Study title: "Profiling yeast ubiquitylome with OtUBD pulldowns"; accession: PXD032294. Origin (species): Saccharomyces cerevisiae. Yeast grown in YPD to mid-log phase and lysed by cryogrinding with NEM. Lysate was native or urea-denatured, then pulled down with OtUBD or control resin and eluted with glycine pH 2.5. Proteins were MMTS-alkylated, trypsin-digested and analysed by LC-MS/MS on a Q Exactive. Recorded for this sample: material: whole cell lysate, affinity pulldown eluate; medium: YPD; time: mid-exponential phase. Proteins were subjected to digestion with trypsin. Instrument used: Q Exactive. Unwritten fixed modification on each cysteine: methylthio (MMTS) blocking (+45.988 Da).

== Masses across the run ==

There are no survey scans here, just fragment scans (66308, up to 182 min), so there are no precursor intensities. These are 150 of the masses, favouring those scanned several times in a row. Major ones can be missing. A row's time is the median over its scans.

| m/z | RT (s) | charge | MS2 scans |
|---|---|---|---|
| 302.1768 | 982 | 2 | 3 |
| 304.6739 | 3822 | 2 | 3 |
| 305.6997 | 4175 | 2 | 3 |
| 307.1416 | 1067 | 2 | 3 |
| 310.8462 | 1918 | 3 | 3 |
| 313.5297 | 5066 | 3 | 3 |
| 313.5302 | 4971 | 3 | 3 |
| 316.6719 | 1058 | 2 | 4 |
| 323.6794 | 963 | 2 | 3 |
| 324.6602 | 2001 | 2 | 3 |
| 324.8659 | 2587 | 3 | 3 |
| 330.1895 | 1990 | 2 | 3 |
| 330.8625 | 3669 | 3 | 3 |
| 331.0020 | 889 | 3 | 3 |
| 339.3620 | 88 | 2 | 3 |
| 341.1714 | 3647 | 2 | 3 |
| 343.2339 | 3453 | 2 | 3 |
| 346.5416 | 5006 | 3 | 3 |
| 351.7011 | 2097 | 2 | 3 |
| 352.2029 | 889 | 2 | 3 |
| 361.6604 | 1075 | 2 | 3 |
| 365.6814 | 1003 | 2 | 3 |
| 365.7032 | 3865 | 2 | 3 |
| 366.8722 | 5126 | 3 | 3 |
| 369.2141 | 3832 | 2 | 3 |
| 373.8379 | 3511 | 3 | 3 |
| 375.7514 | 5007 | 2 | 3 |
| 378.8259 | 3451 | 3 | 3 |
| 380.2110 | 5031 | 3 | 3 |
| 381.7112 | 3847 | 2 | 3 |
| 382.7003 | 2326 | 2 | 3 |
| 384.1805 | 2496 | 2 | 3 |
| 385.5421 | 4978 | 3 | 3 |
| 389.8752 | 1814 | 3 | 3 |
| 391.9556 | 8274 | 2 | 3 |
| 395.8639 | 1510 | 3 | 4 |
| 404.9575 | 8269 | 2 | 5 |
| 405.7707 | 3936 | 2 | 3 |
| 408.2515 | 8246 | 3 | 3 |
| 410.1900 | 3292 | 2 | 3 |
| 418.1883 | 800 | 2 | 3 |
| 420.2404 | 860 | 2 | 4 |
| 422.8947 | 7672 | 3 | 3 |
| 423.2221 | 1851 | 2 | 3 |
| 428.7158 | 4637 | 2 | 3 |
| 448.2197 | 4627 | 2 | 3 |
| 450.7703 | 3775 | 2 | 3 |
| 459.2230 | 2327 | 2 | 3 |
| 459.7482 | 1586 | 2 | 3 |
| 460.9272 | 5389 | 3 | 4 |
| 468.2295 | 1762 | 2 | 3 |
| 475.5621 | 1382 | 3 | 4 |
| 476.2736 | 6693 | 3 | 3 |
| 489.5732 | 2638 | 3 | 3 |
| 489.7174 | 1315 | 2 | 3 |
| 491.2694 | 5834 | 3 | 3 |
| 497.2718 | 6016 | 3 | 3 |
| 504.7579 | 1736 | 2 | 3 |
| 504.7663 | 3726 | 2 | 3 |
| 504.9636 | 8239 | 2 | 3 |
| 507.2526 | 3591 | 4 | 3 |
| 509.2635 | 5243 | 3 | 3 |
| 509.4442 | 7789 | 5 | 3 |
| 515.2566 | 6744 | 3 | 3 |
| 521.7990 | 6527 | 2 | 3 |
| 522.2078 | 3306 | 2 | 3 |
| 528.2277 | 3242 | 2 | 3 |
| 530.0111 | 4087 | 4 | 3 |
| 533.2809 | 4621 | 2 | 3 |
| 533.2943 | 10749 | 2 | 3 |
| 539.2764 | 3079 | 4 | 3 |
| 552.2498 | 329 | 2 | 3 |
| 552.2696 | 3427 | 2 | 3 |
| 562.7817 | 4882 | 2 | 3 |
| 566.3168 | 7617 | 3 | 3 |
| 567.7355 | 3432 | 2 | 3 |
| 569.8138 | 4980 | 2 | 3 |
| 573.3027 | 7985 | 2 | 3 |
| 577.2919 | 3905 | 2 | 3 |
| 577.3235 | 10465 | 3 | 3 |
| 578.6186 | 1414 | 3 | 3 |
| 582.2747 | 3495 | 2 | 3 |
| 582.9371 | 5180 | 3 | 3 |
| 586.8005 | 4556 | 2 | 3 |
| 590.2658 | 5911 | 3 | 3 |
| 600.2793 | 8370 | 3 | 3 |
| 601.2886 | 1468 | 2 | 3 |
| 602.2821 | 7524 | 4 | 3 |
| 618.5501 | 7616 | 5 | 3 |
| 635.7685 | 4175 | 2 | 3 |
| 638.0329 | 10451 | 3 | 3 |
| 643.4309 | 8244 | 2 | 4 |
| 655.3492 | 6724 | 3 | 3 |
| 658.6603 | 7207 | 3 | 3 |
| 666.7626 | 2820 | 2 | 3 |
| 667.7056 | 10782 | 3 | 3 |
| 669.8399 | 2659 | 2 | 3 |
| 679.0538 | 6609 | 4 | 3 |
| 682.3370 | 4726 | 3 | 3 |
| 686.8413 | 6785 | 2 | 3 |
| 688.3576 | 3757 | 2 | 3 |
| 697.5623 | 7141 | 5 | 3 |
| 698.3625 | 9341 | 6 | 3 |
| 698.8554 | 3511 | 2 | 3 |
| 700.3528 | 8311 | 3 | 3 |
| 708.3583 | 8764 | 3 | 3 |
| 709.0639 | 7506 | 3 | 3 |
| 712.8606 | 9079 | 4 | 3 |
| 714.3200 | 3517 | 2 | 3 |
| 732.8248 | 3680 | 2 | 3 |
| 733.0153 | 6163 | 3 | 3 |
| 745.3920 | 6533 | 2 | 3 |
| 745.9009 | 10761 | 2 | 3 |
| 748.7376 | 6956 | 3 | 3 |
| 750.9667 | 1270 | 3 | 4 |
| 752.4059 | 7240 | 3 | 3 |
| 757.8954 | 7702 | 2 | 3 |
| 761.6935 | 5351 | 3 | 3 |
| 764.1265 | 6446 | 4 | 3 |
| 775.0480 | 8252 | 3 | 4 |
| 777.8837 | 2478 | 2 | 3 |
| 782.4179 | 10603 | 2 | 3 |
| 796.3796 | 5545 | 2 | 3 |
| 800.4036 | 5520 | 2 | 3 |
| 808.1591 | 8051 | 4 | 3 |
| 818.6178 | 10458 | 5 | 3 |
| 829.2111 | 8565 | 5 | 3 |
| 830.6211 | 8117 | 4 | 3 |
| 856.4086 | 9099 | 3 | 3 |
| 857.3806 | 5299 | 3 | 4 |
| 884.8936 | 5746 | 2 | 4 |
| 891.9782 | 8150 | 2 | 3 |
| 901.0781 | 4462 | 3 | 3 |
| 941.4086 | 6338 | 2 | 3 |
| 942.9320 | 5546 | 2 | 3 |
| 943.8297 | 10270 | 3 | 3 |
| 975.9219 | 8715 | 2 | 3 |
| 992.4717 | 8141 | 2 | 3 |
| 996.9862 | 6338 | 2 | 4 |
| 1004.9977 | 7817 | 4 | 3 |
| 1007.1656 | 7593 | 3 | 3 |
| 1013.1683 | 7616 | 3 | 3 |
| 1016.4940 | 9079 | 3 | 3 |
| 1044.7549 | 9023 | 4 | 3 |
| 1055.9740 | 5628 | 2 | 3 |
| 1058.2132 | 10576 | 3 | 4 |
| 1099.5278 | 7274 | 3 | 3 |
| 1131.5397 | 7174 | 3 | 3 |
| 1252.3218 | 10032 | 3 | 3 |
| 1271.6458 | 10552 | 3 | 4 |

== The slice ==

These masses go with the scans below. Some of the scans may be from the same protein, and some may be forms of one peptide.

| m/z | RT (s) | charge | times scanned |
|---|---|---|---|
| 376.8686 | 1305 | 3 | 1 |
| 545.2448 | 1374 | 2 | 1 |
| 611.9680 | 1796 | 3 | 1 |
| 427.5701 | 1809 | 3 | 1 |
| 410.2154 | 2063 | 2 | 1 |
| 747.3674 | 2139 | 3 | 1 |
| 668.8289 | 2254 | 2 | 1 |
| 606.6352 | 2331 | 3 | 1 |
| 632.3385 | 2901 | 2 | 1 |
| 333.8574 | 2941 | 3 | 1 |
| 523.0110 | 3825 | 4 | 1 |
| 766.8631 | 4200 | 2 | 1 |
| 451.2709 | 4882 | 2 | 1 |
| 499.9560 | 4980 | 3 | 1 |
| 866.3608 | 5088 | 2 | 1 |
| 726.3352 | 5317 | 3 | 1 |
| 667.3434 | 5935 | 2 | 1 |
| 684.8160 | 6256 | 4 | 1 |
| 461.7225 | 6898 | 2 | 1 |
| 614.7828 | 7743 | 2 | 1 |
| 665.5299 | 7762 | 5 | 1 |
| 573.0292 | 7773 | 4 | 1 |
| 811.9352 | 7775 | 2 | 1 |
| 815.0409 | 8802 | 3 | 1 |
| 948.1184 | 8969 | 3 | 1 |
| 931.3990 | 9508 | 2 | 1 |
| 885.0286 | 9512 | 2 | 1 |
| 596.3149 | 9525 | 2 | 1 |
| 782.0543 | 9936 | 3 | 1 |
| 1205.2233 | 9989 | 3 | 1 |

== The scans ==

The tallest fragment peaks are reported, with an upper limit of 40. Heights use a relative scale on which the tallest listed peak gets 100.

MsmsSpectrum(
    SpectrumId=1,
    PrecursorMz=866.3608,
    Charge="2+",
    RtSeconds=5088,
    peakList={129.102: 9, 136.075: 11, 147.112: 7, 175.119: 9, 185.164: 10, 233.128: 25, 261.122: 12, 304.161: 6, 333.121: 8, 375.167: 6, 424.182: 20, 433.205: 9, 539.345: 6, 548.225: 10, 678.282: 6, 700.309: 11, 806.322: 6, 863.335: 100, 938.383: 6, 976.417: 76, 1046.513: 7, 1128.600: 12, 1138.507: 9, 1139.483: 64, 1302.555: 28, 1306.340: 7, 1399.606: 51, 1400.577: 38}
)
Peptide call: MSNPYYLGEEDEER, probability 0.99
Protein: AP-3 complex subunit delta (APL5, Q08951)
Interpreted peaks:
y7 863.335
y8 976.417
y9 1139.483
y11 1399.606
y10 1302.555
int(PY-CO) 233.128
int(PY) 261.122
y11(2+) 700.309
imm Y 136.075
y4 548.225
y1 175.119
y3 433.205
b3 333.121
y6 806.322
y2 304.161
int(NPY) 375.167

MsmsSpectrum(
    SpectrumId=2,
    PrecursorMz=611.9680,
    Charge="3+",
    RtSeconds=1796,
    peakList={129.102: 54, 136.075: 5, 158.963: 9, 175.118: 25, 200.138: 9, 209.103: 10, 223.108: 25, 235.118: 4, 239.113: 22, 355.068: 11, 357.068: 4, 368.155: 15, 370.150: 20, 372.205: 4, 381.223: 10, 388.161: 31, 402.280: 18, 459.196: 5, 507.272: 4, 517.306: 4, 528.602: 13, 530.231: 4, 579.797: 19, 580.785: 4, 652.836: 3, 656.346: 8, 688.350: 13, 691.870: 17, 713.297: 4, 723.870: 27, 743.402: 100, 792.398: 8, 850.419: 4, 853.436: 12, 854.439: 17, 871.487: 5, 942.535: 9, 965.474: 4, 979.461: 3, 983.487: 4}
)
Peptide call: SYHAASQM(ox)AKPEDVKR, probability 0.99
Protein: T-complex protein 1 subunit alpha (TCP1, P12612)
Interpreted peaks:
y6 743.402
b3 388.161
y13(2+) 723.870
a2 223.108
y1 175.118
b3-H2O 370.150
y3 402.280
y13-CH4SO(2+) 691.870
y14(3+) 528.602
y12(2+) 688.350
int(HA) 209.103
y8 942.535
int(AK) 200.138
y14(2+) 792.398
b4 459.196
y7 871.487
imm Y 136.075
y4 517.306
b5 530.231
y6(2+) 372.205
y11(2+) 652.836

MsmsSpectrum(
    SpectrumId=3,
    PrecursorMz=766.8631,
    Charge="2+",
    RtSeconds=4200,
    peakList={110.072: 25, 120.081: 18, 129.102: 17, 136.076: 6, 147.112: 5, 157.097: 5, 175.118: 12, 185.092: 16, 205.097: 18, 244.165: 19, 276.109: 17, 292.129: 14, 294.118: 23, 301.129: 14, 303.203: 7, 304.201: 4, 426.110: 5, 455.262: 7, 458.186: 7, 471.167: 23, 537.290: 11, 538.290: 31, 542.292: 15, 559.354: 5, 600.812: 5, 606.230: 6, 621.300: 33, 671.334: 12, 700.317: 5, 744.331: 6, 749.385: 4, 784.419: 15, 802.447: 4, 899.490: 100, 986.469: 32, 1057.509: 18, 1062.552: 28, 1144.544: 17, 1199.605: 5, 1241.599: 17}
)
Peptide call: FGSPSASDIESPNPK, probability 0.99
Protein: Regulator of V-ATPase in vacuolar membrane protein 1 (RAV1, P47104)
Interpreted peaks:
y12(2+) 621.300
y9 986.469
y2 244.165
b2 205.097
imm F 120.081
y10 1057.509
y1-H2O 129.102
y12 1241.599
y11 1144.544
y7 784.419
y5 542.292
b3 292.129
y6 671.334
y4 455.262
int(PSASD) 458.186
y1 147.112

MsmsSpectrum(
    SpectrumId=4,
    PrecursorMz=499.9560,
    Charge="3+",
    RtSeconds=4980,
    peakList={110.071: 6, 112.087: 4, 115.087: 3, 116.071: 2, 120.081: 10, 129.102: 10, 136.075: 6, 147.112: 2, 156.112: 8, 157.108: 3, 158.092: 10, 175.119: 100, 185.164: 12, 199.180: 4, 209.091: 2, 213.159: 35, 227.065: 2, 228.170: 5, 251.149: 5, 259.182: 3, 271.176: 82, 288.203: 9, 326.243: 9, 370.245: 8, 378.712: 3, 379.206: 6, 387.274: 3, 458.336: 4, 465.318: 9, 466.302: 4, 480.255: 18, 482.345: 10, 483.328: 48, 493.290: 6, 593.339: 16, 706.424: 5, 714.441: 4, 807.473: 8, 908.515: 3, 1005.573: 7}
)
Peptide call: NKIHPTTIITGFR, probability 0.99
Protein: T-complex protein 1 subunit alpha (TCP1, P12612)
Interpreted peaks:
y1 175.119
y4 480.255
y5 593.339
y1-NH3 158.092
imm F 120.081
y7 807.473
y9 1005.573
b4 493.290
imm H 110.071
y3 379.206
y6 706.424
imm R-NH3 112.087
y8 908.515
y1-H2O 157.108

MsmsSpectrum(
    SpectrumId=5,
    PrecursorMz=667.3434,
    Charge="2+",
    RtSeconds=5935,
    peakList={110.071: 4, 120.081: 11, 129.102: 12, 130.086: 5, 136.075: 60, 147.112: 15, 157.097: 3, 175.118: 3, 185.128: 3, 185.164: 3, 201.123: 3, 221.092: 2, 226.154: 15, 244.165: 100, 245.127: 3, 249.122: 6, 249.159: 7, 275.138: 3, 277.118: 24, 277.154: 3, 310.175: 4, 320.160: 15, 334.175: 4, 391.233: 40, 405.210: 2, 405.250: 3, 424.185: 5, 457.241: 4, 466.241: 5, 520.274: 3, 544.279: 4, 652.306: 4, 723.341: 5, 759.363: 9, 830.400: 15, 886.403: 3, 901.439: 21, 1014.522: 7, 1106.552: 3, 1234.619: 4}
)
Peptide call: VGYLAASQSFYK, probability 0.99
Protein: AP-3 complex subunit delta (APL5, Q08951)
Interpreted peaks:
imm Y 136.075
y8 901.439
y1 147.112
b3 320.160
y7 830.400
a2 129.102
imm F 120.081
y6 759.363
y9 1014.522
int(YL-CO) 249.159
y1-NH3 130.086
int(GYL) 334.175
y4 544.279
y3 457.241
y2 310.175
int(YL) 277.154
int(LA) 185.128
b2 157.097
int(GYLA) 405.210
int(GY) 221.092

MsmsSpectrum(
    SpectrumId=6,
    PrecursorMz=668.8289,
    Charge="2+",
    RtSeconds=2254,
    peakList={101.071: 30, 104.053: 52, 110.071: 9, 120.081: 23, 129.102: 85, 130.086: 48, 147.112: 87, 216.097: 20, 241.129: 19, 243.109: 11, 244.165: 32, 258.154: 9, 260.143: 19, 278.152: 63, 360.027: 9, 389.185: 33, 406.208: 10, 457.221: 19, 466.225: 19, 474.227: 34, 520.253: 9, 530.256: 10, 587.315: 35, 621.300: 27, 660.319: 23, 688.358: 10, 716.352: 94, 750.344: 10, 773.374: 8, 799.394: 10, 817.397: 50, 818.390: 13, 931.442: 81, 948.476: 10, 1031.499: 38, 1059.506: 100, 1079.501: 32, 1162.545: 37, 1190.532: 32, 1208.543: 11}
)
Peptide call: TRSELETNQMK, probability 0.99
Protein: ABC transporter ATP-binding protein ARB1 (ARB1, P40024)
Interpreted peaks:
b9 1059.506
b6 716.352
y1 147.112
y1-H2O 129.102
b8 931.442
y2 278.152
imm M 104.053
b7 817.397
y1-NH3 130.086
a10 1162.545
b5 587.315
b4 474.227
y3-NH3 389.185
b10 1190.532
y9 1079.501
imm Q 101.071
y5 621.300
precursor-NH3(2+) 660.319
int(TN) 216.097
b2-NH3 241.129
y2-H2O 260.143
b8-H2O(2+) 457.221
b8(2+) 466.225
int(NQ) 243.109
y6 750.344
y3 406.208
b9(2+) 530.256
a6 688.358
b7-H2O 799.394
b2 258.154
y4 520.253

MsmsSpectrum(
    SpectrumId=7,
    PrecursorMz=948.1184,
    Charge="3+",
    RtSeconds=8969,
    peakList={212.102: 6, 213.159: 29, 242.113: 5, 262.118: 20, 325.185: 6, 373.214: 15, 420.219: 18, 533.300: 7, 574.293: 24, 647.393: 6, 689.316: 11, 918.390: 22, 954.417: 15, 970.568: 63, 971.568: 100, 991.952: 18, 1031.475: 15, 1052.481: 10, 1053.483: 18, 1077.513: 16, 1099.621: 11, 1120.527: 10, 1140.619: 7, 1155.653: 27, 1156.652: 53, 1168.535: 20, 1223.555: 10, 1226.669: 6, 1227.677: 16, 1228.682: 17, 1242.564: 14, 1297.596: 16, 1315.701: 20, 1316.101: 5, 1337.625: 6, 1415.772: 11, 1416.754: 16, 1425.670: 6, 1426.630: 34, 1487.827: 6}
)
Peptide call: LVFNESGITLDNIEEHLNDDSNPTR, probability 0.90
Protein: SAGA complex/transcription factor TFIID complex subunit TAF6 (TAF6, P53040)
Interpreted peaks:
y12 1426.630
b2 213.159
y5 574.293
y8 918.390
y10 1168.535
y17(2+) 991.952
y11 1297.596
b19(2+) 1077.513
b13 1416.754
y9 1031.475
y3 373.214
y6 689.316
y20(2+) 1120.527

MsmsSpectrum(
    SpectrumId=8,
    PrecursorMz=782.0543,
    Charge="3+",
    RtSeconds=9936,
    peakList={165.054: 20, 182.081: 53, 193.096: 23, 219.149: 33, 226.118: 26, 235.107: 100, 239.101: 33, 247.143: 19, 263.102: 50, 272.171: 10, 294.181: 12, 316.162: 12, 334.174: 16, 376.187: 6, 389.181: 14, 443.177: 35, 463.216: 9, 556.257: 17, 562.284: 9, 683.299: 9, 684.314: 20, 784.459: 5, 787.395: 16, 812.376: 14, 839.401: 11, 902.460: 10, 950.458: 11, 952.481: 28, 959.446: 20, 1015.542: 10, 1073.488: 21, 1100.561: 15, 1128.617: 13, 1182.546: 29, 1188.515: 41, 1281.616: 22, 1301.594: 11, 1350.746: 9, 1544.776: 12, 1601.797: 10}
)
Peptide call: VFSLDPQYLVDDLRPEFAGY, probability 0.99
Protein: Small ribosomal subunit protein RACK1 (ASC1, P38011)
Interpreted peaks:
y1 182.081
y2 239.101
a2 219.149
y10 1182.546
y8 952.481
y11 1281.616
b2 247.143
b7 787.395
b3 334.174
int(PQY) 389.181
b3-H2O 316.162
b8 950.458
y7 839.401
int(FSLD) 463.216
b5 562.284
y6 683.299

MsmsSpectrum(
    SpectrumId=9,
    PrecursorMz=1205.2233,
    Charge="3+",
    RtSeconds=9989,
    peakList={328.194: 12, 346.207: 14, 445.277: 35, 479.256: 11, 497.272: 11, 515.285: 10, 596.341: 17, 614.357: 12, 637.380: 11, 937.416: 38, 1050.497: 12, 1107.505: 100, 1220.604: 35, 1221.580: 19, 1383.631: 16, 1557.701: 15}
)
Peptide call: ATGATLVSSMSNLEGEETFESSYLGLCDEVVQAK picked at isotope +2, probability 0.85
Protein: T-complex protein 1 subunit alpha (TCP1, P12612)
Interpreted peaks:
y10 1107.505
y8 937.416
y11 1220.604
y4 445.277
b7-H2O 596.341
y14 1557.701
y3 346.207
b7 614.357
y6-H2O(2+) 328.194
y9 1050.497
b6-H2O 497.272
b6 515.285

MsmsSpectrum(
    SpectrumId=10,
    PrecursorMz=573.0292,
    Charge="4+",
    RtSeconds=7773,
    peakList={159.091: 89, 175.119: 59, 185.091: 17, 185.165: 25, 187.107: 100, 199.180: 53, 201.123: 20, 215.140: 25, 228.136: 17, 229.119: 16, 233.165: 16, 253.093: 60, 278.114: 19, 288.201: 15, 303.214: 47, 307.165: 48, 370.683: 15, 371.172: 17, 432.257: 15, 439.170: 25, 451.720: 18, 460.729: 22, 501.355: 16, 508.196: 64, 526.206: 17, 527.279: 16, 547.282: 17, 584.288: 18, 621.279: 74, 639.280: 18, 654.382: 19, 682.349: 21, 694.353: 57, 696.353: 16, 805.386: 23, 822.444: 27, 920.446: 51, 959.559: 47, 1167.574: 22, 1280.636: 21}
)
Peptide call: DHWSIPSWIDTEKFDEKR, probability 0.99
Protein: Probable mannosyltransferase KTR3 (KTR3, P38130)
Interpreted peaks:
imm W 159.091
b5-H2O 621.279
b4-H2O 508.196
b2 253.093
y1 175.119
y5 694.353
y2 303.214
y6 822.444
b3 439.170
y9 1167.574
y10 1280.636
int(SI) 201.123
y9(2+) 584.288
b5 639.280
int(PS) 185.091
int(PSW) 371.172
b4 526.206
y4 547.282
int(ID) 229.119
y3 432.257

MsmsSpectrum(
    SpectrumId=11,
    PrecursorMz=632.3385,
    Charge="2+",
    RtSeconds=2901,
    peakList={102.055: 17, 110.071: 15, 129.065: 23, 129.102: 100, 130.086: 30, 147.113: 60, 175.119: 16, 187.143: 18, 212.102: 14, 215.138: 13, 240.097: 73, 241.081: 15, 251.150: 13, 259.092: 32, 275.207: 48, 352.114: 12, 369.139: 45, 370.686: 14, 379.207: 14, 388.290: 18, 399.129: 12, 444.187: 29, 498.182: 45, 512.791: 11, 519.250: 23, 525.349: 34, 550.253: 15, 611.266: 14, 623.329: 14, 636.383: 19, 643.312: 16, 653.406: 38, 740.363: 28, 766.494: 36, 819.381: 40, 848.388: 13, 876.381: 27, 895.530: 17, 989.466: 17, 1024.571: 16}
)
Peptide call: (pyro)-QQEEIQHIKK, probability 0.99
Protein: ABC transporter ATP-binding protein ARB1 (ARB1, P40024)
Interpreted peaks:
y1-H2O 129.102
b2 240.097
y1 147.113
y2 275.207
b3 369.139
b4 498.182
y5 653.406
y6 766.494
y4 525.349
int(EE) 259.092
y1-NH3 130.086
b7 876.381
y5-NH3 636.383
y3 388.290
b8 989.466
y7 895.530
imm E 102.055
y8 1024.571
int(EE-H2O) 241.081
imm H 110.071
a2 212.102
int(IQH) 379.207
precursor-H2O(2+) 623.329
b5 611.266
int(HI) 251.150
a7 848.388
b3-NH3 352.114
y8(2+) 512.791

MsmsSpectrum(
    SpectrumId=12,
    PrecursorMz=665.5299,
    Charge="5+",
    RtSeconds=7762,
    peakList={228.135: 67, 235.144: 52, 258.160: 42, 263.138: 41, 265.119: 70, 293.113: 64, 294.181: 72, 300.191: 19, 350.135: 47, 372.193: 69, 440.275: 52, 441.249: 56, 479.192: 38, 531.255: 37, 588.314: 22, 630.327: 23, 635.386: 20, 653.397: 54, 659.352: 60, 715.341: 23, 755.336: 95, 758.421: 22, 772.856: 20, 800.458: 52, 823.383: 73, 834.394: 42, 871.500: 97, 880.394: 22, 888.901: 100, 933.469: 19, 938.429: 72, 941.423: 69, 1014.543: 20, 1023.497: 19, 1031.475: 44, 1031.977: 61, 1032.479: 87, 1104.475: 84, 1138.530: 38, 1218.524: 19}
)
Peptide call: VLKPGGTFAVYEWVMTDKYDENNPEHRK, probability 0.90
Protein: Sterol 24-C-methyltransferase ERG6 (ERG6, P25087)
Interpreted peaks:
y14(2+) 888.901
b9 871.500
y16(2+) M+2 1032.479
y13(2+) 823.383
y15(2+) 938.429
y16(2+) M+1 1031.977
b7 653.397
b8 800.458
y3 440.275
y16(2+) 1031.475
y9 1138.530
int(YEW) 479.192
int(PGGTFA) 531.255
y11(2+) 715.341
y14-NH3(2+) 880.394
b7-H2O 635.386
y12(2+) 772.856
y8 1023.497

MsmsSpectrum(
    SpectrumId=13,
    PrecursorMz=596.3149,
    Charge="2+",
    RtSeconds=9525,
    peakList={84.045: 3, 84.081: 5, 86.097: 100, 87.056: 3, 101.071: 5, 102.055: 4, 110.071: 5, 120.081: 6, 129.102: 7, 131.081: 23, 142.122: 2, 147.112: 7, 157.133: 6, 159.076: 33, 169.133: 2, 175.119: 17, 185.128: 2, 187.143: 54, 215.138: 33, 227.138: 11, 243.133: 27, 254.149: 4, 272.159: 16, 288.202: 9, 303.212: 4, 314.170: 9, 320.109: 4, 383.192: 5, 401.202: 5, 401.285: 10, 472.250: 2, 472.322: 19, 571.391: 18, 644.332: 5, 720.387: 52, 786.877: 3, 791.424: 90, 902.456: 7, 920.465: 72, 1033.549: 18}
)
Peptide call: SALEACVAILR, probability 0.99
Protein: T-complex protein 1 subunit alpha (TCP1, P12612)
Interpreted peaks:
imm L/I 86.097
y7 791.424
y8 920.465
y6 720.387
b2 159.076
int(LE-CO) 215.138
int(LE) 243.133
a2 131.081
y4 472.322
y9 1033.549
y5 571.391
y1 175.119
b3 272.159
y3 401.285
y2 288.202
int(ALE) 314.170
y8-H2O 902.456
int(AL-CO) 157.133
b4 401.202
b4-H2O 383.192
b3-H2O 254.149
int(ACV) 320.109
imm E 102.055
imm E-H2O 84.045
int(AL) 185.128

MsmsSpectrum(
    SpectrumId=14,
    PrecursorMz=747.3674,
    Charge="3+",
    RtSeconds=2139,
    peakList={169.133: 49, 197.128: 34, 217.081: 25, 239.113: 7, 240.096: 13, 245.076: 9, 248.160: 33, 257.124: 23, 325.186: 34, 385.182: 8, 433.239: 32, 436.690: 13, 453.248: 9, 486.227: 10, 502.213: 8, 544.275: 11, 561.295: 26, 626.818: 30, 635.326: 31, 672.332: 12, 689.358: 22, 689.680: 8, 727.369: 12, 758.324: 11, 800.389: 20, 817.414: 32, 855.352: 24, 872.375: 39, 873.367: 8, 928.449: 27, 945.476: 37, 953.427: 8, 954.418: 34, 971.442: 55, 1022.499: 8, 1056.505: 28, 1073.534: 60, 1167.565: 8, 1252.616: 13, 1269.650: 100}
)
Peptide call: DEKEQQNVPVQQQQQGQTK, probability 0.99
Protein: OTU domain-containing protein 2 (OTU2, P38747)
Interpreted peaks:
y11 1269.650
y9 1073.534
b8 971.442
int(VP-CO) 169.133
b7 872.375
y8 945.476
int(VP) 197.128
b8-NH3 954.418
int(PVQ) 325.186
y2 248.160
y4 433.239
y7 817.414
y11(2+) 635.326
y11-NH3(2+) 626.818
y9-NH3 1056.505
y8-NH3 928.449
y5 561.295
a2 217.081
b7-NH3 855.352
int(QQ) 257.124
y6 689.358
y7-NH3 800.389
y11-NH3 1252.616
b7(2+) 436.690
y6-NH3 672.332
y5-NH3 544.275
b6 758.324
b8(2+) 486.227
b2 245.076
b8-H2O 953.427
b10 1167.565
int(QQQ) 385.182
b4 502.213

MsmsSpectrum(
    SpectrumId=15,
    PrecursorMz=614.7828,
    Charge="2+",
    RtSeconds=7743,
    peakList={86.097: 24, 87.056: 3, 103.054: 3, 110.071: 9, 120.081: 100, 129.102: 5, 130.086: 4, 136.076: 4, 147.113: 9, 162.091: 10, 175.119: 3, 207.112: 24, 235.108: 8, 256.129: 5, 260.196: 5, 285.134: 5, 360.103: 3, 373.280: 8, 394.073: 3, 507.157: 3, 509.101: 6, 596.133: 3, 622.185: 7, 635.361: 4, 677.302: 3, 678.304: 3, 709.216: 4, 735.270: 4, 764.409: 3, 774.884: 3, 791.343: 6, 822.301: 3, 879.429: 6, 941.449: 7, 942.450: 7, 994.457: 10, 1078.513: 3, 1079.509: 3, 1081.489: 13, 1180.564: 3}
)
Peptide call: FSDDECILIK, probability 0.99
Protein: T-complex protein 1 subunit alpha (TCP1, P12612)
Interpreted peaks:
imm F 120.081
a2 207.112
imm L/I 86.097
y9 1081.489
y8 994.457
y1 147.113
b2 235.108
y3 373.280
int(DDEC) 509.101
y7 879.429
y2 260.196
y1-H2O 129.102
y1-NH3 130.086
y5 635.361
int(DECI) 507.157
y6 764.409
int(DEC) 394.073
int(DDE) 360.103

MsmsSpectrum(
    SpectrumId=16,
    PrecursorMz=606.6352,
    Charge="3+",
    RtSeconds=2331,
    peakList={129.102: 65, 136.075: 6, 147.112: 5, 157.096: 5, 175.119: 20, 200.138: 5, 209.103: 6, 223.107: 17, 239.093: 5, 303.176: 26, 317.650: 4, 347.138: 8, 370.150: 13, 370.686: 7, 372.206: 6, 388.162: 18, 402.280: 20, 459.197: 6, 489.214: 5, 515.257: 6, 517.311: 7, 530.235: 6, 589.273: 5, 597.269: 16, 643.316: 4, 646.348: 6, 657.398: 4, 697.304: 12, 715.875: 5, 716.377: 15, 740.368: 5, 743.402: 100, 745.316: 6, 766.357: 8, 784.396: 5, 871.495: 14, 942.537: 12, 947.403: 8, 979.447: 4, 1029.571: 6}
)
Compared with scan 2, this peptide measures about 16.00 Da lighter. The peaks in common include scan 2's b5, y1, y3, y4, y6, y6(2+), y7 and y8. Shifted by that mass, divided by the ion's charge: that scan's y13(2+) to 715.875, y14(2+) to 784.396.
Peptide call: SYHAASQMAKPEDVKR, probability 0.99
Protein: T-complex protein 1 subunit alpha (TCP1, P12612)
Interpreted peaks:
y6 743.402
y1 175.119
y3 402.280
b3 388.162
a2 223.107
y7 871.495
b3-H2O 370.150
y8 942.537
b9 947.403
int(SQM) 347.138
y4 517.311
y5 646.348
b4 459.197
y6(2+) 372.206
imm Y 136.075
b5 530.235
int(HA) 209.103
b7 745.316
y13(2+) 715.875
int(AK) 200.138
y14(2+) 784.396

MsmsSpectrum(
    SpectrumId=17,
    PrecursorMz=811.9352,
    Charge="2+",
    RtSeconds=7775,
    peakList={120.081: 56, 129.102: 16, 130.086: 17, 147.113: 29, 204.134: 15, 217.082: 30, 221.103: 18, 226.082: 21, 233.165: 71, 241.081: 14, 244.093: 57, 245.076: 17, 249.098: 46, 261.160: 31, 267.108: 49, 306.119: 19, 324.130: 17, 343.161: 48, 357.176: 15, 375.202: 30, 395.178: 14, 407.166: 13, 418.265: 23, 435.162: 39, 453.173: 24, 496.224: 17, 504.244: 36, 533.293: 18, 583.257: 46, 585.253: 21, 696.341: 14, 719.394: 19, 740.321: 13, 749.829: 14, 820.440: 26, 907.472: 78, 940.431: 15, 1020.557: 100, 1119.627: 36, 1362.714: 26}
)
Peptide call: FINEVLSTSVDTLGK, probability 0.99
Protein: T-complex protein 1 subunit alpha (TCP1, P12612)
Interpreted peaks:
y10 1020.557
y9 907.472
a2 233.165
int(NE) 244.093
imm F 120.081
int(NEV) 343.161
b4 504.244
y11 1119.627
b2 261.160
int(DT) 217.082
b3 375.202
y1 147.113
y13 1362.714
y8 820.440
y4 418.265
int(NE-H2O) 226.082
y7 719.394
y5 533.293
y1-NH3 130.086
y1-H2O 129.102
y2 204.134
int(INE) 357.176

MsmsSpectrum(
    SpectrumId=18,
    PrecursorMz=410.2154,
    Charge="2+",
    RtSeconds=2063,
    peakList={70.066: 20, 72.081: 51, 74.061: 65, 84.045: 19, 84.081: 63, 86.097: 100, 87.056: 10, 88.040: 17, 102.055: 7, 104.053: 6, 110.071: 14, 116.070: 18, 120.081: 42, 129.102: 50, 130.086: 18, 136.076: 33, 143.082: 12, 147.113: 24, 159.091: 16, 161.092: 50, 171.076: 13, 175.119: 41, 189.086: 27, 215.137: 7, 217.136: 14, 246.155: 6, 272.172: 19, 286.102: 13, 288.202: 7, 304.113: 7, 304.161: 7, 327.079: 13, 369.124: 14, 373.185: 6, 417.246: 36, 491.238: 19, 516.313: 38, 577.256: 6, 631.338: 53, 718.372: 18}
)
Peptide call: TSDVIER, probability 0.99
Protein: Protein ROD1 (ROD1, Q02805)
Interpreted peaks:
imm L/I 86.097
a1 74.061
y5 631.338
imm V 72.081
a2 161.092
y1 175.119
y4 516.313
y3 417.246
b2 189.086
imm E-H2O 84.045
y6 718.372
imm D 88.040
b2-H2O 171.076
b3-H2O 286.102
imm E 102.055
y2 304.161
b3 304.113

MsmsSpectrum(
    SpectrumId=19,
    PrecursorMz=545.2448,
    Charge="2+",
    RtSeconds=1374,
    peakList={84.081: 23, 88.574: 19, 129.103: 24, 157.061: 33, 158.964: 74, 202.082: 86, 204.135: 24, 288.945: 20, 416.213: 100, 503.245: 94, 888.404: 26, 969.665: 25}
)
Peptide call: SNDGNVSPDGK, probability 0.90
Protein: Uncharacterized protein YBR053C (YBR053C, P38235)
Interpreted peaks:
y4 416.213
y5 503.245
b2 202.082
y9 888.404
y1-H2O 129.103
y2 204.135
imm K-NH3 84.081

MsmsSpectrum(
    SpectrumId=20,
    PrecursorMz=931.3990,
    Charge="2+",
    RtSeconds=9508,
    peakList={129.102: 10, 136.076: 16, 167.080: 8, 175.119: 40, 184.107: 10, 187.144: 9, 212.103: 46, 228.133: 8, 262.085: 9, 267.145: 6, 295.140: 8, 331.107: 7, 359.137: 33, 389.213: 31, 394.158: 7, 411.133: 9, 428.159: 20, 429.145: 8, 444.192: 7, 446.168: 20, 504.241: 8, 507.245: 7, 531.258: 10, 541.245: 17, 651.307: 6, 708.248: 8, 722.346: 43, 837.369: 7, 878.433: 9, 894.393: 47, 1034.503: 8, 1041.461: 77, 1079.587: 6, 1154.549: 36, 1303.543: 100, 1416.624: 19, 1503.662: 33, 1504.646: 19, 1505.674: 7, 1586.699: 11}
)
Peptide call: unassigned

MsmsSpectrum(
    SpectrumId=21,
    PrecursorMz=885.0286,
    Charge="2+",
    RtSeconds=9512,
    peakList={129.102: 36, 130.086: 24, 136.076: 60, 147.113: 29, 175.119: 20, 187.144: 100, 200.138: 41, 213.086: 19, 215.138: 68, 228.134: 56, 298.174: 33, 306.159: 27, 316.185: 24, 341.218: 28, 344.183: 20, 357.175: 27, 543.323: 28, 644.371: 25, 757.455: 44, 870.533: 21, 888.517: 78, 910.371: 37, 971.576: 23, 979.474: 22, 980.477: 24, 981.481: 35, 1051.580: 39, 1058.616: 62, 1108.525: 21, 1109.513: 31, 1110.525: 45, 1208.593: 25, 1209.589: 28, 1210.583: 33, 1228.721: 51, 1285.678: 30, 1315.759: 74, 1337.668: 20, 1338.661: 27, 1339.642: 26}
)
Peptide call: VGIALSGLSTIITPSLAR, probability 0.98
Protein: AP-3 complex subunit delta (APL5, Q08951)
Interpreted peaks:
y13 1315.759
y10 1058.616
y12 1228.721
y7 757.455
a2 129.102
int(PSL) 298.174
b4 341.218
y5 543.323
y6 644.371
y9 971.576
y8 870.533
y1 175.119
Further peaks fit a co-eluting peptide: NLEQSFYPAAEFILK [z=2] - y1 147.113, b2 228.134, b3 357.175, y8 888.517, y9 1051.580, y11 1285.678

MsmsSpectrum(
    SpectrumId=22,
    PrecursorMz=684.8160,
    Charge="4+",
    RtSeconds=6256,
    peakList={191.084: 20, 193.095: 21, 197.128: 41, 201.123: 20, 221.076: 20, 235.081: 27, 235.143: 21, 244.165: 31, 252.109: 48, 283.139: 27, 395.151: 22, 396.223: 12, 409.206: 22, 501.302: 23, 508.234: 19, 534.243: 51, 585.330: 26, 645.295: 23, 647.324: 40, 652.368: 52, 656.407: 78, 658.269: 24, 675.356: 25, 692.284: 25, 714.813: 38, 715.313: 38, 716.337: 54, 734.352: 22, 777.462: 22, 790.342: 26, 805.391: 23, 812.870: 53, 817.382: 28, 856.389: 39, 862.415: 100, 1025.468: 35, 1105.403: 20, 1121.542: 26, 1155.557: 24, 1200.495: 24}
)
Peptide call: no peptide assigned

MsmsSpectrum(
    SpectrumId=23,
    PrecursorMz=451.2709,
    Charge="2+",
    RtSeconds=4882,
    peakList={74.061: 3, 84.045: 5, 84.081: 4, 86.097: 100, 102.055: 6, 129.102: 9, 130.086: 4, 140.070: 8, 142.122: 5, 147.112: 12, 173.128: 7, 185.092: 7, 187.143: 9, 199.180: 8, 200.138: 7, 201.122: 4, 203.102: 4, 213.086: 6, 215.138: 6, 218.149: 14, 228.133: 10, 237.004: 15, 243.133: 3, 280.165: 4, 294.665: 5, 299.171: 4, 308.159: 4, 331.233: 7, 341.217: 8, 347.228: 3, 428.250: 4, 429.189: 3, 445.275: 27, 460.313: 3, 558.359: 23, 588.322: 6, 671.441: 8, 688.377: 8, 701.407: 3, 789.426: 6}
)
Peptide call: ETLINIAK, probability 0.99
Protein: T-complex protein 1 subunit alpha (TCP1, P12612)
Interpreted peaks:
imm L/I 86.097
y4 445.275
y5 558.359
y2 218.149
y1 147.112
int(IN) 228.133
y1-H2O 129.102
int(TL-CO) 187.143
y6 671.441
int(LIN) 341.217
y2-H2O 200.138
y3 331.233
b2-H2O 213.086
int(TL) 215.138
a1 102.055
imm E-H2O 84.045
imm K-NH3 84.081
y2-NH3 201.122
y1-NH3 130.086
int(NIA) 299.171
y4-NH3 428.250
a2 203.102
imm T 74.061

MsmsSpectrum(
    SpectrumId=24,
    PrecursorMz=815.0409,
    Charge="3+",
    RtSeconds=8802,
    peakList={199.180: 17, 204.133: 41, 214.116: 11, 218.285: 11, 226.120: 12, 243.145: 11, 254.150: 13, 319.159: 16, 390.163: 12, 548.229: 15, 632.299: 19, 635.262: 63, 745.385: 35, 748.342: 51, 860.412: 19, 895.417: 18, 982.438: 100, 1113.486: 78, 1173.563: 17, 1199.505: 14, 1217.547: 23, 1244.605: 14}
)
Peptide call: KNPEYLDENNLMSFLSNDN(deam)GK, probability 0.99
Protein: Glycolipid 2-alpha-mannosyltransferase (KRE2, P27809)
Interpreted peaks:
y9 982.438
y10 1113.486
y6 635.262
y7 748.342
y2 204.133
b6 745.385
b10 1217.547
b7 860.412
b5 632.299
y8 895.417
y3 319.159
y5 548.229
int(PEY) 390.163
b2-NH3 226.120
b2 243.145

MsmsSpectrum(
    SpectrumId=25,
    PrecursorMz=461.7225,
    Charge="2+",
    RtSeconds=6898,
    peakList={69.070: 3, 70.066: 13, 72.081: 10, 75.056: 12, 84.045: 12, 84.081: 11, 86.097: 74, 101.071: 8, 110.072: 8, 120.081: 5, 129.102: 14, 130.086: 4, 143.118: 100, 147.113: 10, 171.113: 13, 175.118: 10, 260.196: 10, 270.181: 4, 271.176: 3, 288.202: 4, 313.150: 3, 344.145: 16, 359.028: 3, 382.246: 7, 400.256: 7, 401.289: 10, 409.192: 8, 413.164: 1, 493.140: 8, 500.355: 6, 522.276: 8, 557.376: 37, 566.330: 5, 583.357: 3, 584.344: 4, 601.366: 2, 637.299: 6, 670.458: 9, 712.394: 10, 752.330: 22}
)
Peptide call: GIDDLCLK, probability 0.99
Protein: T-complex protein 1 subunit alpha (TCP1, P12612)
Interpreted peaks:
a2 143.118
imm L/I 86.097
y6 752.330
int(IDD) 344.145
y1-H2O 129.102
b2 171.113
imm K-NH3 84.081
y2 260.196
y1 147.113
int(DDLC) 493.140
y3 409.192
y4 522.276
y5 637.299
y1-NH3 130.086

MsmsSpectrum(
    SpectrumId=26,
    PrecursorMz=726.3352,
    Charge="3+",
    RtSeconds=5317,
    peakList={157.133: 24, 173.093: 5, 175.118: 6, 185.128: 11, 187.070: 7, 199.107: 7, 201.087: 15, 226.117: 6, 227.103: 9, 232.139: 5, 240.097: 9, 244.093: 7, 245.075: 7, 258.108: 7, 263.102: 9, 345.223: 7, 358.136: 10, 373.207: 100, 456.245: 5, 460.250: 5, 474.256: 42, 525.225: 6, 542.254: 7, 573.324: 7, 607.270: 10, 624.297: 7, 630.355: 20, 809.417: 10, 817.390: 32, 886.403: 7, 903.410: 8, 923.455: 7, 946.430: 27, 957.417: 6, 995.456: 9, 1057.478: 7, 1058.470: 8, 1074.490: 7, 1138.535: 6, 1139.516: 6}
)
Peptide call: IANNEVFDAEQEDEVTPEK, probability 0.99
Protein: OTU domain-containing protein 2 (OTU2, P38747)
Interpreted peaks:
y3 373.207
y4 474.256
y7 817.390
y8 946.430
a2 157.133
int(AE) 201.087
b2 185.128
int(NNE) 358.136
int(FD) 263.102
int(EQ-H2O) 240.097
int(PE) 227.103
b8 903.410
int(EQ) 258.108
b5 542.254
int(DA) 187.070
int(TP) 199.107
int(ED) 245.075
y5 573.324
b6-NH3 624.297
int(NE) 244.093
y9 1074.490
b9-NH3 957.417
b5-NH3 525.225
y4-H2O 456.245
int(AE-CO) 173.093

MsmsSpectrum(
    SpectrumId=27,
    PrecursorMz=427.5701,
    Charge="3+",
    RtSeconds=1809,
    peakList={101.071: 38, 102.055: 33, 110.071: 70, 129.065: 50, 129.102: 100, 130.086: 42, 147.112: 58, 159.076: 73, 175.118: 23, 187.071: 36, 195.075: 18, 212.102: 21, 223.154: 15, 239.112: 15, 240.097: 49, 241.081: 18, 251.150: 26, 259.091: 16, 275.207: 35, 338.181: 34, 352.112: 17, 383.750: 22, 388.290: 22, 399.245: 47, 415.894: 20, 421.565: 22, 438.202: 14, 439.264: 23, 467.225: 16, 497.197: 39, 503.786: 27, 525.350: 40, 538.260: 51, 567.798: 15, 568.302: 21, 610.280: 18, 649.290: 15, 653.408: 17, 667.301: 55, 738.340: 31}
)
Relative to scan 11, the neutral mass is about 17.03 Da heavier. Shared peaks include scan 11's y1, y2, y3, y4 and y5.
Peptide call: QQEEIQHIKK, probability 0.99
Protein: ABC transporter ATP-binding protein ARB1 (ARB1, P40024)
Interpreted peaks:
y1-H2O 129.102
imm H 110.071
y1 147.112
b2-NH3 240.097
y1-NH3 130.086
y4 525.350
b4-H2O 497.197
a1 101.071
y2 275.207
imm E 102.055
b6-H2O 738.340
y8-H2O(2+) 503.786
int(HI) 251.150
y7-H2O(2+) 439.264
precursor-H2O(3+) 421.565
y6(2+) 383.750
y3 388.290
y9-NH3(2+) 568.302
b5-H2O 610.280
int(EE-H2O) 241.081
y5 653.408
int(EE) 259.091
b2-H2O 239.112
int(HI-CO) 223.154
b9(2+) 567.798
b7-H2O(2+) 438.202

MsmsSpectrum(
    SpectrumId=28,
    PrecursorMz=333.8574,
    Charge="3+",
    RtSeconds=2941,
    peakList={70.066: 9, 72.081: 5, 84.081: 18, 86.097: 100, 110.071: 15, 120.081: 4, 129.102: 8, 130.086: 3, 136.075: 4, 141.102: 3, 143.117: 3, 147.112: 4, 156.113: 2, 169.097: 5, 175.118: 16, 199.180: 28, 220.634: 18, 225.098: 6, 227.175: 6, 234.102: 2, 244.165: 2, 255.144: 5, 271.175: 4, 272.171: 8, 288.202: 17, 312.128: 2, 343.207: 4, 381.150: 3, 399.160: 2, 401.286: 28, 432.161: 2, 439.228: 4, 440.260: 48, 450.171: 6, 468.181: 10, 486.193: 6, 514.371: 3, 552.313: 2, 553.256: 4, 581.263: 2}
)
Peptide call: HSSSSIILR, probability 0.99
Protein: T-complex protein 1 subunit alpha (TCP1, P12612)
Interpreted peaks:
imm L/I 86.097
y3 401.286
int(II-CO) 199.180
y2 288.202
y1 175.118
imm H 110.071
b5-H2O 468.181
b2 225.098
int(II) 227.175
b5 486.193
y2-NH3 271.175
y4 514.371
b4-H2O 381.150
b6-H2O 581.263
b3 312.128
b4 399.160

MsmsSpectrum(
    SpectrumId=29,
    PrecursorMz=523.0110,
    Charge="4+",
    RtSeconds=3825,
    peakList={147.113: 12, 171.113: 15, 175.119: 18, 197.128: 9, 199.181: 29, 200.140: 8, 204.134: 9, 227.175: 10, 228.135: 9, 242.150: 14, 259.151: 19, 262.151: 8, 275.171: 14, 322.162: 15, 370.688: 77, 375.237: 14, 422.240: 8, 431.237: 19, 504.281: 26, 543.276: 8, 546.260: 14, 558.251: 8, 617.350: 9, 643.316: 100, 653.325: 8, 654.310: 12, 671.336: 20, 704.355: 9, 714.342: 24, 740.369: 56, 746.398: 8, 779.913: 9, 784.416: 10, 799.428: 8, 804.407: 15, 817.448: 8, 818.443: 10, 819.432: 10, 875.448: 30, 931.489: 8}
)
Peptide call: GSQEEGNLRKEDELELSR, probability 0.90
Protein: AP-3 complex subunit delta (APL5, Q08951)
Interpreted peaks:
y4 504.281
y1 175.119
y3 375.237
y13(2+) 779.913
y5 617.350
y2 262.151
y6 746.398

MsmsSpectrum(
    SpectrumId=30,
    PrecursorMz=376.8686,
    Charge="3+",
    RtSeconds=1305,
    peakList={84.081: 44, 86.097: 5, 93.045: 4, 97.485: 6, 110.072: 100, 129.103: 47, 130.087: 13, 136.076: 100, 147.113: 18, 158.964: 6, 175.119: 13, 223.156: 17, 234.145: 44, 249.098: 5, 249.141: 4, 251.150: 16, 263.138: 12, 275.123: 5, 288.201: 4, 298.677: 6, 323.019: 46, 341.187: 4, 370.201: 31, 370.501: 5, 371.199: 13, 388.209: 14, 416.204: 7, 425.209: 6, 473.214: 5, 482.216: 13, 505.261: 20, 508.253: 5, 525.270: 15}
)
Peptide call: HIHHVGVDSK, probability 0.99
Protein: Serine/threonine-protein kinase STE20 (STE20, Q03497)
Interpreted peaks:
imm H 110.072
y1-H2O 129.103
imm K-NH3 84.081
y2 234.145
b3-H2O 370.201
y5 505.261
y1 147.113
a2 223.156
b2 251.150
b4 525.270
b3 388.209
y1-NH3 130.087
y7(2+) 371.199
b4(2+) 263.138
imm L/I 86.097
int(HH) 275.123

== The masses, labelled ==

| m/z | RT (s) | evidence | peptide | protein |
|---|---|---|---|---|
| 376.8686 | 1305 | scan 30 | HIHHVGVDSK | STE20 |
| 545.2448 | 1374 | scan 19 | SNDGNVSPDGK | YBR053C |
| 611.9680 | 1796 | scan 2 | SYHAASQM(ox)AKPEDVKR | TCP1 |
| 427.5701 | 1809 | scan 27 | QQEEIQHIKK | ARB1 |
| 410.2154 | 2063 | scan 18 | TSDVIER | ROD1 |
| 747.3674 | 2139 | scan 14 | DEKEQQNVPVQQQQQGQTK | OTU2 |
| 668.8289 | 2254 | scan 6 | TRSELETNQMK | ARB1 |
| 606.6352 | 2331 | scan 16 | SYHAASQMAKPEDVKR | TCP1 |
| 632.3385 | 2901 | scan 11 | (pyro)-QQEEIQHIKK | ARB1 |
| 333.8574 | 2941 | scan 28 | HSSSSIILR | TCP1 |
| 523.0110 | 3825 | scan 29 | GSQEEGNLRKEDELELSR | APL5 |
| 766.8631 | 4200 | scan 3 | FGSPSASDIESPNPK | RAV1 |
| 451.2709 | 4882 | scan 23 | ETLINIAK | TCP1 |
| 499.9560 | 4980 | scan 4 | NKIHPTTIITGFR | TCP1 |
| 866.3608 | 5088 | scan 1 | MSNPYYLGEEDEER | APL5 |
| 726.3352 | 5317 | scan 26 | IANNEVFDAEQEDEVTPEK | OTU2 |
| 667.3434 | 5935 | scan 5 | VGYLAASQSFYK | APL5 |
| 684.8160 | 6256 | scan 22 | unlabelled | - |
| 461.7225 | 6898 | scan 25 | GIDDLCLK | TCP1 |
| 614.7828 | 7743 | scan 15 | FSDDECILIK | TCP1 |
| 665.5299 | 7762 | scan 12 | VLKPGGTFAVYEWVMTDKYDENNPEHRK | ERG6 |
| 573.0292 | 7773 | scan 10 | DHWSIPSWIDTEKFDEKR | KTR3 |
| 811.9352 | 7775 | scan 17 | FINEVLSTSVDTLGK | TCP1 |
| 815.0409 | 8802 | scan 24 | KNPEYLDENNLMSFLSNDN(deam)GK | KRE2 |
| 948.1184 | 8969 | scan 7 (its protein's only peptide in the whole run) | LVFNESGITLDNIEEHLNDDSNPTR | TAF6 (rests on one peptide) |
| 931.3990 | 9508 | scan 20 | unlabelled | - |
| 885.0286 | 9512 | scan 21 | VGIALSGLSTIITPSLAR | APL5 |
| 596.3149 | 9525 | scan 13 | SALEACVAILR | TCP1 |
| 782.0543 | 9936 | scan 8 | VFSLDPQYLVDDLRPEFAGY | ASC1 |
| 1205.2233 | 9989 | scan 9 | ATGATLVSSMSNLEGEETFESSYLGLCDEVVQAK picked at isotope +2 | TCP1 |

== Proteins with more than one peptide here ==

- Scans 1, 5, 21 and 29: 4 peptides of AP-3 complex subunit delta (APL5, Q08951). These scans cover residues 105-116, 143-160, 726-739 and 856-873 of its 932 residues.
- Scans 2, 4, 9, 13, 15, 16, 17, 23, 25 and 28: 9 peptides of T-complex protein 1 subunit alpha (TCP1, P12612). These scans cover residues 118-130, 139-161, 301-308, 332-375, 380-388, 479-494 and 530-540 of its 559 residues.
- Scans 6, 11 and 27: 2 peptides of ABC transporter ATP-binding protein ARB1 (ARB1, P40024). These scans cover residues 314-324 and 329-338 of its 610 residues.
- Scans 14 and 26: 2 peptides of OTU domain-containing protein 2 (OTU2, P38747). These scans cover residues 70-88 and 98-116 of its 307 residues.